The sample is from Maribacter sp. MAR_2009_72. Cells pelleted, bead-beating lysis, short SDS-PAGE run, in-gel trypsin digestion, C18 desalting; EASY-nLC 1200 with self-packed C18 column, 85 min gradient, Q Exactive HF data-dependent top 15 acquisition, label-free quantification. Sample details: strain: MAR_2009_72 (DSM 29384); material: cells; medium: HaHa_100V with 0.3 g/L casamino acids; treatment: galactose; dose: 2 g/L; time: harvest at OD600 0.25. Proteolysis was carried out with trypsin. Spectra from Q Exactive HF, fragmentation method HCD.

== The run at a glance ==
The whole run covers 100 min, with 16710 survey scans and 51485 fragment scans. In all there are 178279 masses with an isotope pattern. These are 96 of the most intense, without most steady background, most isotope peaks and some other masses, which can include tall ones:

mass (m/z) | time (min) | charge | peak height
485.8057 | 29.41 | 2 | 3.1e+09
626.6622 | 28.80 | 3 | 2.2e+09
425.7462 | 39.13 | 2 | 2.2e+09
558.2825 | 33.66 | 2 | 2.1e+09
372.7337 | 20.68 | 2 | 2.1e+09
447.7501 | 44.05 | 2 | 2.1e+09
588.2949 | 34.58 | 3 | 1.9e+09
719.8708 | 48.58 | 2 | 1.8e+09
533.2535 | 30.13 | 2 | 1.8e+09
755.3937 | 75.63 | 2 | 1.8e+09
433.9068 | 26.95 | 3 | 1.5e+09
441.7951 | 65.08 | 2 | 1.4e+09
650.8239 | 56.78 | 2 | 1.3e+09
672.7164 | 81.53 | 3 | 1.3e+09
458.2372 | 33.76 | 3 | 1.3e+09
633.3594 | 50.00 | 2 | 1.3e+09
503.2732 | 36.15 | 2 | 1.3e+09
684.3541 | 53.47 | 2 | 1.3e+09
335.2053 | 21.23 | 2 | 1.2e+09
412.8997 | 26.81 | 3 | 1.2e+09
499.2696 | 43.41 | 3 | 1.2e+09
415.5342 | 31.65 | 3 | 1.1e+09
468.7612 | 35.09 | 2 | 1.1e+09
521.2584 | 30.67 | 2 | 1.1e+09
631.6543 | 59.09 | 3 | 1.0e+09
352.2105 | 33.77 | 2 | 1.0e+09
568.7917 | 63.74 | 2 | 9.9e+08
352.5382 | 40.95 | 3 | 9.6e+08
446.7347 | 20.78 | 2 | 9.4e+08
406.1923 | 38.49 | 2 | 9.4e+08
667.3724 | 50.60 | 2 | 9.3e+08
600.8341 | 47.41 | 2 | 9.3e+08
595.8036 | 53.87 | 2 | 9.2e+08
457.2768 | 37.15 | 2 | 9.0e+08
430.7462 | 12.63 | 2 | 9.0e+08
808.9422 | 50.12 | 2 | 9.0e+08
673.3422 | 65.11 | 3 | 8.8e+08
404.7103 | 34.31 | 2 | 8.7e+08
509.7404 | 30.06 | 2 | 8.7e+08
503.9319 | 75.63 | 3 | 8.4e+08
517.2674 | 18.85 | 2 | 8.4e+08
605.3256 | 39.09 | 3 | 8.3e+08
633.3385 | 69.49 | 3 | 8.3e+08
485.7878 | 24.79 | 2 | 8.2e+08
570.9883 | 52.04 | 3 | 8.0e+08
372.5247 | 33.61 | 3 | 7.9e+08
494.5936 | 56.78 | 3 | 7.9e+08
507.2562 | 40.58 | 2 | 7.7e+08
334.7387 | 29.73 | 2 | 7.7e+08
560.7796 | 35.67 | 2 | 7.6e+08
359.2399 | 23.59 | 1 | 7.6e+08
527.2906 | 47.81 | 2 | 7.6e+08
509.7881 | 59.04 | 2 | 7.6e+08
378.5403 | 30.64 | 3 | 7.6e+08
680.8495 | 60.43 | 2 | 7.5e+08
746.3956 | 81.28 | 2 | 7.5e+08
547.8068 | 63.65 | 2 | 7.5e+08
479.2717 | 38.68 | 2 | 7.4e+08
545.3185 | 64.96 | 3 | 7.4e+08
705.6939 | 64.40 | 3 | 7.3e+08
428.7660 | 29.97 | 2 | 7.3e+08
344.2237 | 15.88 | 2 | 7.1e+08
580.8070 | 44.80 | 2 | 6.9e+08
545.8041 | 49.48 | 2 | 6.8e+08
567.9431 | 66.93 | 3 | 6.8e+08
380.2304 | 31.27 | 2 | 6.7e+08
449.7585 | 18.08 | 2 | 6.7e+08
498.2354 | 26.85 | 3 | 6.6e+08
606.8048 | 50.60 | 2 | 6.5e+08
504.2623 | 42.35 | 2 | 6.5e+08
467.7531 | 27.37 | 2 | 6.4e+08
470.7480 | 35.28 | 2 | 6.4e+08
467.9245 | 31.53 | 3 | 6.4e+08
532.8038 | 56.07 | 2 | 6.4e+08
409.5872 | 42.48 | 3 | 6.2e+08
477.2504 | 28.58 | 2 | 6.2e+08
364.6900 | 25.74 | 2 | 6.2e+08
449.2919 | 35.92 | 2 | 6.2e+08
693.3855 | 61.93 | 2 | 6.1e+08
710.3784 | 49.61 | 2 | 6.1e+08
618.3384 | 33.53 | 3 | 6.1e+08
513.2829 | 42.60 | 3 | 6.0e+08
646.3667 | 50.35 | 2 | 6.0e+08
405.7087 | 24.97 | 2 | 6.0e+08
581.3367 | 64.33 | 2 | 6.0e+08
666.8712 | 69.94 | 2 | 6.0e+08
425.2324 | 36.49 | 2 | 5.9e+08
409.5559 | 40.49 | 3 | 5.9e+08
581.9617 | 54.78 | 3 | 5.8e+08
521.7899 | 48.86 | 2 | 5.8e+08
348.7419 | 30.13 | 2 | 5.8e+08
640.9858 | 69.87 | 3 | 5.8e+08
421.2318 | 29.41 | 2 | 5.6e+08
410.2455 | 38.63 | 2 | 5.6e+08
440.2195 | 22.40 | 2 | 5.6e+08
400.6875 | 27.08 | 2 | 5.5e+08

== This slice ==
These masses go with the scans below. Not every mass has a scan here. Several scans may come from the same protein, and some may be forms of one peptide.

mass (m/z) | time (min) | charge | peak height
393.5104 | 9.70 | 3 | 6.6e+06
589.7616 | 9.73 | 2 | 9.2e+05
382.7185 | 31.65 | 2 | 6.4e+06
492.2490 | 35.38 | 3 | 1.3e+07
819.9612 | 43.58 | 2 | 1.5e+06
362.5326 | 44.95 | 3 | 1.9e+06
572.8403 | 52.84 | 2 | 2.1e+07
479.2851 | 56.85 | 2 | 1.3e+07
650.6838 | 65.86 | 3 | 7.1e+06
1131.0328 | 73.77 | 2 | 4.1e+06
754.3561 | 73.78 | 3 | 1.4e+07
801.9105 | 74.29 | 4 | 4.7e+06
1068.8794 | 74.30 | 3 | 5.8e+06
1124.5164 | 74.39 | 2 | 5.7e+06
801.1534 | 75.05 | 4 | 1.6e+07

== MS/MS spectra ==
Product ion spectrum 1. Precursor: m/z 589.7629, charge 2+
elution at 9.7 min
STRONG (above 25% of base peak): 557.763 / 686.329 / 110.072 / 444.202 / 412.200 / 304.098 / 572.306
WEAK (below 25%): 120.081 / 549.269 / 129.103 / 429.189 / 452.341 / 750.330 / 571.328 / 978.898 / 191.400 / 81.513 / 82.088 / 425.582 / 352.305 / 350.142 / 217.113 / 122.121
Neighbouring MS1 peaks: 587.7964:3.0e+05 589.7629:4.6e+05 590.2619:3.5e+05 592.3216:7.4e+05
What each peak is:
y5+: 750.330
y6++: 444.202
b4+: 429.189
y6-CH4SO++: 412.200
prec-CH4SO++: 557.763
imm H: 110.072
imm F: 120.081
Sequence: SGFHHQYM[+15.9949]R
Estimated confidence: 0.90
Runners-up: none

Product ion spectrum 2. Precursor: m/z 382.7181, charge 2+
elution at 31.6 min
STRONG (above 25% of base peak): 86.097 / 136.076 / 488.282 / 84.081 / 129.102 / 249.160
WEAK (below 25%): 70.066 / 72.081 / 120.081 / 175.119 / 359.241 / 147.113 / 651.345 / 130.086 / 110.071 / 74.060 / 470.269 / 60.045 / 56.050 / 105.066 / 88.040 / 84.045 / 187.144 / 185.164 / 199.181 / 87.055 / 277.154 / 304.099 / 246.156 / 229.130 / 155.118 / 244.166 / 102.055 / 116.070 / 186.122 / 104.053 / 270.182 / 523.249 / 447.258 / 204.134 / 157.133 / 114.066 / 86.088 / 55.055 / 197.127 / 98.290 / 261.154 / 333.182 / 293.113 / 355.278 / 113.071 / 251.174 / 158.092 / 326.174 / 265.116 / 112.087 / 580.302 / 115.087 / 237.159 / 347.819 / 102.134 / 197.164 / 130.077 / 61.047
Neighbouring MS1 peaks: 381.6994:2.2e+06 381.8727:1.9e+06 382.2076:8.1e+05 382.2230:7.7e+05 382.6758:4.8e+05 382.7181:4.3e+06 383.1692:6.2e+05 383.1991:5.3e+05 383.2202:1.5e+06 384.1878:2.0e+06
What each peak is:
y1+: 147.113
y2+: 204.134
y5+: 488.282
y6+: 651.345
y6++: 326.174
b2+: 277.154
b4+: 447.258
y1-H2O+: 129.102
y1-NH3+: 130.086
y2-H2O+: 186.122
a2+: 249.160
imm K-NH3: 84.081
imm L/I: 86.097
imm N: 87.055
imm Y: 136.076
Sequence: LYLGNGK
Estimated confidence: 0.75
Runners-up: none

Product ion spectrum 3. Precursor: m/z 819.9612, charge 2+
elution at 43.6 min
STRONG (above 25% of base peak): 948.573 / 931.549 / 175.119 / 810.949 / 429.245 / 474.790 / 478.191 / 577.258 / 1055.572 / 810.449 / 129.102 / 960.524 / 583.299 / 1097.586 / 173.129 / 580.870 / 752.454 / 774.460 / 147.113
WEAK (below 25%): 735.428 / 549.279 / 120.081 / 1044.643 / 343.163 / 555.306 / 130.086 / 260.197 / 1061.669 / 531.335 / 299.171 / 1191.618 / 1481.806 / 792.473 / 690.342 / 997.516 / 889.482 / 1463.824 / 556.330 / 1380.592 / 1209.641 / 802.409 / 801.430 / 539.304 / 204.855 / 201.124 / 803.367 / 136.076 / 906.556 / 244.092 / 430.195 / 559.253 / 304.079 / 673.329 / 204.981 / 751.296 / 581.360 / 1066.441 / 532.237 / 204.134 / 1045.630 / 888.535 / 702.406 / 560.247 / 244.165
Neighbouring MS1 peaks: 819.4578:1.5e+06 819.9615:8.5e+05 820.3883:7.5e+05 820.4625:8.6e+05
What each peak is:
y1+: 175.119
y4+: 556.330
y6+: 752.454
y8+: 948.573
y8++: 474.790
y9+: 1061.669
y9++: 531.335
y10++: 580.870
y12++: 702.406
b4+: 478.191
b5+: 577.258
b6+: 690.342
b13+: 1463.824
y4-NH3+: 539.304
y6-NH3+: 735.428
y8-NH3+: 931.549
y9-NH3+: 1044.643
b5-H2O+: 559.253
b6-NH3+: 673.329
prec-H2O++: 810.449
prec-NH3++: 810.949
internal NE: 244.092
internal NEV: 343.163
internal SNEV: 430.195
imm F: 120.081
Sequence: FSNEVIPVPVPQRR with an M+1 precursor
Estimated confidence: 0.99
Runners-up: none

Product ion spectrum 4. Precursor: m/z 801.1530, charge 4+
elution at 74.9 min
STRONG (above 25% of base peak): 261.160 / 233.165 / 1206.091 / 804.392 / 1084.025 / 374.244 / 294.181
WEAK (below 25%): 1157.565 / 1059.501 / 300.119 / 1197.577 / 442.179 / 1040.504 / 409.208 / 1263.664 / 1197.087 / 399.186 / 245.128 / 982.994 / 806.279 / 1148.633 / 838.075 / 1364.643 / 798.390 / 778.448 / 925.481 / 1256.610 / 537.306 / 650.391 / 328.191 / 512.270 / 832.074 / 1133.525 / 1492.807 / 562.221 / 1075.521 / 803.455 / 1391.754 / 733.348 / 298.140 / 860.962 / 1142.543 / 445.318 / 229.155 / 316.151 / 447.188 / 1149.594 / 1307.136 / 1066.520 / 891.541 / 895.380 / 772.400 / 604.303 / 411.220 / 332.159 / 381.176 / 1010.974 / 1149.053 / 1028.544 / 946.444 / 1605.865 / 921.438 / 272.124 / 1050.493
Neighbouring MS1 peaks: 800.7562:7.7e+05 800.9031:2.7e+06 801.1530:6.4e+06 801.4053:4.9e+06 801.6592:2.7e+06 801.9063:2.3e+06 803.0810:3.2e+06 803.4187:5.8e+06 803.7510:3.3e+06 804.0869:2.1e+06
What each peak is:
y2+: 294.181
y3+: 409.208
y4+: 537.306
y5+: 650.391
y6+: 778.448
y7+: 891.541
y9+: 1148.633
y10+: 1263.664
y11+: 1391.754
y12+: 1492.807
y13++: 803.455
y14++: 860.962
y15++: 925.481
y16++: 982.994
y17++: 1040.504
y18++: 1084.025
y19++: 1157.565
y20++: 1206.091
y20+++: 804.392
y21++: 1256.610
y21+++: 838.075
y22++: 1307.136
y23++: 1364.643
b2+: 261.160
b3+: 374.244
y18-NH3++: 1075.521
y19-NH3++: 1149.053
y20-H2O++: 1197.087
y20-NH3++: 1197.577
a2+: 233.165
internal PF: 245.128
internal VDT-H2O: 298.140
internal VDT: 316.151
internal PFS: 332.159
internal PFSD: 447.188
Sequence: LFLVDTTPFSDDEDLTKDEQLQLKDFK with an M+1 precursor
Estimated confidence: 0.99
Runners-up: none

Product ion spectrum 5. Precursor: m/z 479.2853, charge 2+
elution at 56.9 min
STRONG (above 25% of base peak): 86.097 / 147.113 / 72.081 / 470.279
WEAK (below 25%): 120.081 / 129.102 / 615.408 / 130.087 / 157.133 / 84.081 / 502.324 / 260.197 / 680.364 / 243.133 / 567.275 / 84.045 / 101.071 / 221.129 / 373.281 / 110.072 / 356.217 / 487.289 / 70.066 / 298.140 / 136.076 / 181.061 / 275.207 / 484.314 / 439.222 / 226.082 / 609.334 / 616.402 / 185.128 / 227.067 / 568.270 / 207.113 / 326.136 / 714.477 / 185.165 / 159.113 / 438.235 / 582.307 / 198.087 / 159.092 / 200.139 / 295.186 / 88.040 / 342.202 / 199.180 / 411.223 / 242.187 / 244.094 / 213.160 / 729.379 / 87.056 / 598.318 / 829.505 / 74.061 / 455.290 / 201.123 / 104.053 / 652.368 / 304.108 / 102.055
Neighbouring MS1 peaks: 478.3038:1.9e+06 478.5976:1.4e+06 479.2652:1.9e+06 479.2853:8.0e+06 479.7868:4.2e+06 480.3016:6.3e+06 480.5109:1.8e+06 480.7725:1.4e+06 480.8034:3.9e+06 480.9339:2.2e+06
What each peak is:
y1+: 147.113
y2+: 260.197
y3+: 373.281
y4+: 502.324
y5+: 615.408
y6+: 714.477
y7+: 829.505
b2+: 244.094
y1-H2O+: 129.102
y1-NH3+: 130.087
y2-H2O+: 242.187
y4-H2O+: 484.314
b2-H2O+: 226.082
b2-NH3+: 227.067
b3-NH3+: 326.136
b4-H2O+: 438.235
b4-NH3+: 439.222
b5-H2O+: 567.275
b6-H2O+: 680.364
a1+: 101.071
prec-H2O++: 470.279
internal VL-CO: 185.165
internal VL: 213.160
internal LE: 243.133
internal VLE: 342.202
internal LEL: 356.217
internal VLEL: 455.290
imm V: 72.081
imm E-H2O: 84.045
imm K-NH3: 84.081
imm L/I: 86.097
imm D: 88.040
imm E: 102.055
Sequence: QDVLELIK
Estimated confidence: 0.99
Runners-up: none

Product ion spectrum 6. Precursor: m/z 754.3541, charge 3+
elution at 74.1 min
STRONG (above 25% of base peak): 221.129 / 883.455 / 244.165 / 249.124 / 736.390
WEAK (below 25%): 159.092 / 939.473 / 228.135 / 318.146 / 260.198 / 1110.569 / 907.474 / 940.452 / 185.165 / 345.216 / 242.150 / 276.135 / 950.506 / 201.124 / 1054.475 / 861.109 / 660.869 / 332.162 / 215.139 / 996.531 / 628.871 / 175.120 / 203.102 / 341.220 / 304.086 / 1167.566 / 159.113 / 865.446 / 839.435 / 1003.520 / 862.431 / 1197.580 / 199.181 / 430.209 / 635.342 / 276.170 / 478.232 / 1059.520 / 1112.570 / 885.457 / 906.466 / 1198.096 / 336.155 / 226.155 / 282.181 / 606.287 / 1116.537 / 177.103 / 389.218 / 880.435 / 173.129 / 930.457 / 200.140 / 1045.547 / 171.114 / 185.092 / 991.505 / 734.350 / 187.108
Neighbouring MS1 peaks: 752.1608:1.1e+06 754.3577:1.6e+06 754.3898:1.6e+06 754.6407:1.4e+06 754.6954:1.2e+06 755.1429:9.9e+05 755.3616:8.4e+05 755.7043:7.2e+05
What each peak is:
y2+: 244.165
y3+: 345.216
y5+: 635.342
y6+: 736.390
y7+: 883.455
y8+: 996.531
y9+: 1110.569
b2+: 203.102
b4+: 478.232
b5+: 606.287
b6+: 734.350
y2-H2O+: 226.155
y7-H2O+: 865.446
b2-H2O+: 185.092
b3-H2O+: 332.162
Sequence: TTFQQQGMDNNIFTE[+14.0157]FTPK
Estimated confidence: 0.85
Runners-up: none

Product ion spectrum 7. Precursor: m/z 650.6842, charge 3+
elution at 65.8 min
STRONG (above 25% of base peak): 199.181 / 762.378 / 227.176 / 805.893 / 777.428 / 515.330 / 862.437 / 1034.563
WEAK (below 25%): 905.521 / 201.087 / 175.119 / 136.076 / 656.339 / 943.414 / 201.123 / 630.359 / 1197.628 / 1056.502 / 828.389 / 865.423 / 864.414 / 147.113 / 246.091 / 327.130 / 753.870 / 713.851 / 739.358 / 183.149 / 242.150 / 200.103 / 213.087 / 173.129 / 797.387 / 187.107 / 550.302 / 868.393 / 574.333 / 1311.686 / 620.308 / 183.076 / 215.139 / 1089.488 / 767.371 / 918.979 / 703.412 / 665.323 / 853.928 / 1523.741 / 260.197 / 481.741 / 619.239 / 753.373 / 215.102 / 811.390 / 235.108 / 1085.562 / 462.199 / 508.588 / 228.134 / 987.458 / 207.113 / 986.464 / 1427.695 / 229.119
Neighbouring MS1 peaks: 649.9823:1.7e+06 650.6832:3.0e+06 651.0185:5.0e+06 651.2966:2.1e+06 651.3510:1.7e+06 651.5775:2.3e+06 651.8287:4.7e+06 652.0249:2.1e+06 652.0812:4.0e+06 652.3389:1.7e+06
What each peak is:
y1+: 175.119
y4+: 515.330
y5+: 630.359
y6+: 777.428
y7+: 905.521
y8+: 1034.563
y9+: 1197.628
y10++: 656.339
y11++: 713.851
y12+: 1523.741
y12++: 762.378
y13++: 805.893
y14++: 862.437
y15++: 918.979
b2+: 227.176
y12-H2O++: 753.373
y12-NH3++: 753.870
y13-NH3++: 797.387
y14-NH3++: 853.928
a2+: 199.181
internal LS-CO: 173.129
internal LS: 201.123
internal PD: 213.087
internal LN: 228.134
internal DL: 229.119
internal PDN: 327.130
internal PDNYE: 619.239
imm Y: 136.076
Sequence: LLLSPDNYEKFDLNIR
Estimated confidence: 0.99
Runners-up: none

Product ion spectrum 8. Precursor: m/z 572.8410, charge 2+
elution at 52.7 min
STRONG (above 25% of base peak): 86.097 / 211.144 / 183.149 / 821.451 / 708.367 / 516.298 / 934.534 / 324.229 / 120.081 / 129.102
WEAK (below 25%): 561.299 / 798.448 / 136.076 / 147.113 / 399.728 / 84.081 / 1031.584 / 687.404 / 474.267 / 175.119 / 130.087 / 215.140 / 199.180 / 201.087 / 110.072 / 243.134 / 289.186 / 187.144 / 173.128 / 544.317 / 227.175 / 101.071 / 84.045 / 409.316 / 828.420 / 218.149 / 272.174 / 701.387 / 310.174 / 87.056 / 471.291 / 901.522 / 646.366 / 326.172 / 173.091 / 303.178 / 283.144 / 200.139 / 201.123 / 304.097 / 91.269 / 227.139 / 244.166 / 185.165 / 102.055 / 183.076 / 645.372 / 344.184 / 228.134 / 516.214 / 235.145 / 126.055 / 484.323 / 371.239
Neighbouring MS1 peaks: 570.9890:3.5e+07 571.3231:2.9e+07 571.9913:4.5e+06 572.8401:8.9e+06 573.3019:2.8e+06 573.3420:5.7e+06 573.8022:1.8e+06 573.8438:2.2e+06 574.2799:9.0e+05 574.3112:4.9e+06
What each peak is:
y1+: 147.113
y2+: 218.149
y3+: 289.186
y5+: 474.267
y6+: 561.299
y7+: 708.367
y8+: 821.451
y9+: 934.534
y10+: 1031.584
y10++: 516.298
b2+: 211.144
b3+: 324.229
y1-H2O+: 129.102
y1-NH3+: 130.087
y2-H2O+: 200.139
y2-NH3+: 201.123
a2+: 183.149
internal LL-CO: 199.180
internal LL: 227.175
imm Q-NH3: 84.045
imm K-NH3: 84.081
imm L/I: 86.097
imm Q: 101.071
imm F: 120.081
Sequence: IPLLFSGQAAK
Estimated confidence: 0.99
Runners-up: none

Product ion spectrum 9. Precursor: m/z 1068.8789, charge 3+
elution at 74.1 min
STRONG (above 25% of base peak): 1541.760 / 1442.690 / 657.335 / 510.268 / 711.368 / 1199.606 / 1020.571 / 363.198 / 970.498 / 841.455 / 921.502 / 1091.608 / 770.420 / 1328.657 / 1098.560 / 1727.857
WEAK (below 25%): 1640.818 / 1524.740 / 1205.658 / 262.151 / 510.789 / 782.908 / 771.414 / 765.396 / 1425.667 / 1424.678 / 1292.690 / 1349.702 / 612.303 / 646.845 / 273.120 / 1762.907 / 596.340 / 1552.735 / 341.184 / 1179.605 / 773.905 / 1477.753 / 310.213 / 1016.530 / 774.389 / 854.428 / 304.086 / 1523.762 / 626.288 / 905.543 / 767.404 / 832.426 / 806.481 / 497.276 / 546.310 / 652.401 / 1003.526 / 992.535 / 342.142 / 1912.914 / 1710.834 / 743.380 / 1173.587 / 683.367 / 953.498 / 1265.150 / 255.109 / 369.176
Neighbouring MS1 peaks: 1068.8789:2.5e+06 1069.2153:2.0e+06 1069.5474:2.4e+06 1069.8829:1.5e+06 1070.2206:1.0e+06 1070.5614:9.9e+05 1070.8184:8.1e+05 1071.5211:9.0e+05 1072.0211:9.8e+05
What each peak is:
y2+: 262.151
y3+: 363.198
y4+: 510.268
y5+: 657.335
y6+: 770.420
y7+: 841.455
y8+: 970.498
y9+: 1098.560
y10+: 1199.606
y11+: 1328.657
y12+: 1442.690
y13+: 1541.760
y14+: 1640.818
y15+: 1727.857
b4+: 369.176
b5+: 497.276
b6+: 612.303
b7+: 711.368
b9+: 921.502
b10+: 1020.571
b10++: 510.789
b11+: 1091.608
b11++: 546.310
b12+: 1205.658
b13+: 1292.690
b13++: 646.845
b14+: 1349.702
b15+: 1477.753
b16++: 782.908
b17++: 832.426
y12-H2O+: 1424.678
y12-NH3+: 1425.667
y13-H2O+: 1523.762
y13-NH3+: 1524.740
y15-NH3+: 1710.834
b16-H2O++: 773.905
b16-NH3++: 774.389
b23-H2O++: 1173.587
a4+: 341.184
a7+: 683.367
internal ANS-H2O: 255.109
internal ANS: 273.120
internal VPL: 310.213
Sequence: DGPVKDVPLVANSGQSVVNETQEALFFTSR
Estimated confidence: 0.99
Runners-up: none

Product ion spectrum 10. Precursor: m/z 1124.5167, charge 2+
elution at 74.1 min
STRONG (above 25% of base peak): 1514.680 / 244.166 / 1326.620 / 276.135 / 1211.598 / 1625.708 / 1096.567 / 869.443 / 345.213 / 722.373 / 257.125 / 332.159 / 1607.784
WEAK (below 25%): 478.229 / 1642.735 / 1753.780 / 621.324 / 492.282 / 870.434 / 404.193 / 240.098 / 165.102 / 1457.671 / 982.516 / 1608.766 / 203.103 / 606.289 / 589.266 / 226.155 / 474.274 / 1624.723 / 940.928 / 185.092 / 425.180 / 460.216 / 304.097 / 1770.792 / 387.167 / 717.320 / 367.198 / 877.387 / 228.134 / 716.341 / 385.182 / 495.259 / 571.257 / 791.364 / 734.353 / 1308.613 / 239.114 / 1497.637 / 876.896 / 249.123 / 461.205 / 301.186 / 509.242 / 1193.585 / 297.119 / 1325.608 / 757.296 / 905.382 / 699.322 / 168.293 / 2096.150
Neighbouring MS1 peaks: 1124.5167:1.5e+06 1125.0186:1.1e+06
Against scan 6, the neutral mass is about 13.02 Da lighter. Recurring here: scan 6's b2+, b4+, b5+, b6+, y2+ and y3+.
What each peak is:
y2+: 244.166
y3+: 345.213
y4+: 492.282
y5+: 621.324
y6+: 722.373
y7+: 869.443
y8+: 982.516
y9+: 1096.567
y10+: 1211.598
y11+: 1326.620
y12+: 1457.671
y13+: 1514.680
y14+: 1642.735
y15+: 1770.792
b2+: 203.103
b4+: 478.229
b5+: 606.289
b6+: 734.353
b7+: 791.364
y2-H2O+: 226.155
y4-H2O+: 474.274
y10-H2O+: 1193.585
y11-H2O+: 1308.613
y14-H2O+: 1624.723
y14-NH3+: 1625.708
y15-NH3+: 1753.780
y15-H2O++: 876.896
y15-NH3++: 877.387
y16-H2O++: 940.928
b2-H2O+: 185.092
b3-H2O+: 332.159
b4-H2O+: 460.216
b4-NH3+: 461.205
b5-NH3+: 589.266
b6-H2O+: 716.341
b6-NH3+: 717.320
b8-NH3+: 905.382
internal NI: 228.134
internal TF: 249.123
internal QQ: 257.125
internal FQ: 276.135
internal GMD: 304.097
internal QQQ: 385.182
internal FQQ: 404.193
Sequence: TTFQQQGMDN[+0.9840]NIFTEFTPK
Estimated confidence: 0.95
Runners-up: none

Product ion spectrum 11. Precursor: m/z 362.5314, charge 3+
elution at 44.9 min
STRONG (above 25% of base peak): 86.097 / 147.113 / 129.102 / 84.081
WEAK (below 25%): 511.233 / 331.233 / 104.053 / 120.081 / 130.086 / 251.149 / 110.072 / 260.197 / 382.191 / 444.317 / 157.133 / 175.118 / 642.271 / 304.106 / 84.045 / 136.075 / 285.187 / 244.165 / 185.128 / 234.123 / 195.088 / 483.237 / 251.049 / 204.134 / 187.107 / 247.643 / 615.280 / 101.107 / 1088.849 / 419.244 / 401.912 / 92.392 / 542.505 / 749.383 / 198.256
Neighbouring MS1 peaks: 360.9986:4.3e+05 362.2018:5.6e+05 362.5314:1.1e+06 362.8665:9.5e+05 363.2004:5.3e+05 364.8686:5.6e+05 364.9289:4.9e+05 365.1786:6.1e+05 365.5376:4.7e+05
What each peak is:
y1+: 147.113
y2+: 260.197
y3+: 331.233
y4+: 444.317
b2+: 251.149
b3+: 382.191
b4+: 511.233
b5+: 642.271
y1-H2O+: 129.102
y1-NH3+: 130.086
a4+: 483.237
internal IA-CO: 157.133
internal IA: 185.128
imm E-H2O: 84.045
imm K-NH3: 84.081
imm L/I: 86.097
imm K: 101.107
imm M: 104.053
imm H: 110.072
Sequence: LHMEMIALK
Estimated confidence: 0.99
Runners-up: none

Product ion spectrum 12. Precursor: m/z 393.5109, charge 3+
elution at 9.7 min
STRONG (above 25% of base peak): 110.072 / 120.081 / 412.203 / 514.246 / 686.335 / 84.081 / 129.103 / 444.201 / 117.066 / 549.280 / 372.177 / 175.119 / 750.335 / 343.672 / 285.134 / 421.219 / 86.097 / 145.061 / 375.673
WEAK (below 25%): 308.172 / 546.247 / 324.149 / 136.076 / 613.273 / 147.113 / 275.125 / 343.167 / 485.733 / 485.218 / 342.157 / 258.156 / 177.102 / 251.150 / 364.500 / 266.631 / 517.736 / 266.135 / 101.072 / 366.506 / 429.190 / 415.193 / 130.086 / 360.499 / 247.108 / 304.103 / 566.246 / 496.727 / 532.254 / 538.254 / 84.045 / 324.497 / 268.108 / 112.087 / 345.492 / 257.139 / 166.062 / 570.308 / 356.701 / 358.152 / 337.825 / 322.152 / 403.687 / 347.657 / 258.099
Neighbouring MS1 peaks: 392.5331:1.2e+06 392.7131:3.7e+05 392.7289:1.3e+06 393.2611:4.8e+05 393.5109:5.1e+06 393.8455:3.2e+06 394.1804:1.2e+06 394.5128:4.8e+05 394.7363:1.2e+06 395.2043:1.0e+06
Same neutral mass as scan 1, at another charge and at about the same time. The peaks in common include scan 1's b4+, y5+ and y6++.
What each peak is:
y1+: 175.119
y2+: 322.152
y3+: 485.218
y4+: 613.273
y5+: 750.335
y5++: 375.673
y6++: 444.201
y7++: 517.736
y7+++: 345.492
y8++: 546.247
y8+++: 364.500
b2+: 145.061
b4+: 429.190
b5+: 566.246
b6++: 347.657
y2-CH4SO+: 258.156
y3-CH4SO+: 421.219
y4-CH4SO+: 549.280
y5-CH4SO+: 686.335
y5-CH4SO++: 343.672
y6-CH4SO++: 412.203
y7-CH4SO++: 485.733
y8-CH4SO++: 514.246
a2+: 117.066
a5+: 538.254
prec-CH4SO+++: 372.177
internal GFH: 342.157
imm Q-NH3: 84.045
imm Q: 101.072
imm H: 110.072
imm R-NH3: 112.087
imm F: 120.081
imm Y: 136.076
Sequence: SGFHHQYM[+15.9949]R
Estimated confidence: 0.99
Runners-up: none

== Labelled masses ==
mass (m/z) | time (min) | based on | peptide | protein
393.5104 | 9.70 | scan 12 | SGFHHQYM[+15.9949]R | Repeat domain-containing protein (A0ABY0UVR5)
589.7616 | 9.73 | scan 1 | SGFHHQYM[+15.9949]R | Repeat domain-containing protein (A0ABY0UVR5)
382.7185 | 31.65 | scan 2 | LYLGNGK (uncertain) | Repeat domain-containing protein (A0ABY0UVR5), if the peptide is right
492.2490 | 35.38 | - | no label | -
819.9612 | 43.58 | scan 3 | FSNEVIPVPVPQRR with an M+1 precursor | -
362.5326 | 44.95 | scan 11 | LHMEMIALK | -
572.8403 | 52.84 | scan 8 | IPLLFSGQAAK | -
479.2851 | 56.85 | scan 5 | QDVLELIK | Repeat domain-containing protein (A0ABY0UVR5)
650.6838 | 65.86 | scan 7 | LLLSPDNYEKFDLNIR | Repeat domain-containing protein (A0ABY0UVR5)
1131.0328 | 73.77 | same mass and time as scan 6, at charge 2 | TTFQQQGMDNNIFTE[+14.0157]FTPK | -
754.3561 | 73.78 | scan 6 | TTFQQQGMDNNIFTE[+14.0157]FTPK | -
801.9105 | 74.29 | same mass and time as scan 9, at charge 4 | DGPVKDVPLVANSGQSVVNETQEALFFTSR | -
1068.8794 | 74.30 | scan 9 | DGPVKDVPLVANSGQSVVNETQEALFFTSR | -
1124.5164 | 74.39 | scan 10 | TTFQQQGMDN[+0.9840]NIFTEFTPK | -
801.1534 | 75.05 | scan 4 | LFLVDTTPFSDDEDLTKDEQLQLKDFK with an M+1 precursor | -

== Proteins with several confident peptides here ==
- Scans 1, 5, 7 and 12: 3 peptides of Repeat domain-containing protein (SAMN05192545_3172, A0ABY0UVR5, Maribacter dokdonensis). These scans cover residues 346-370 and 445-452 of its 1113 residues. Scan 2 may belong here too.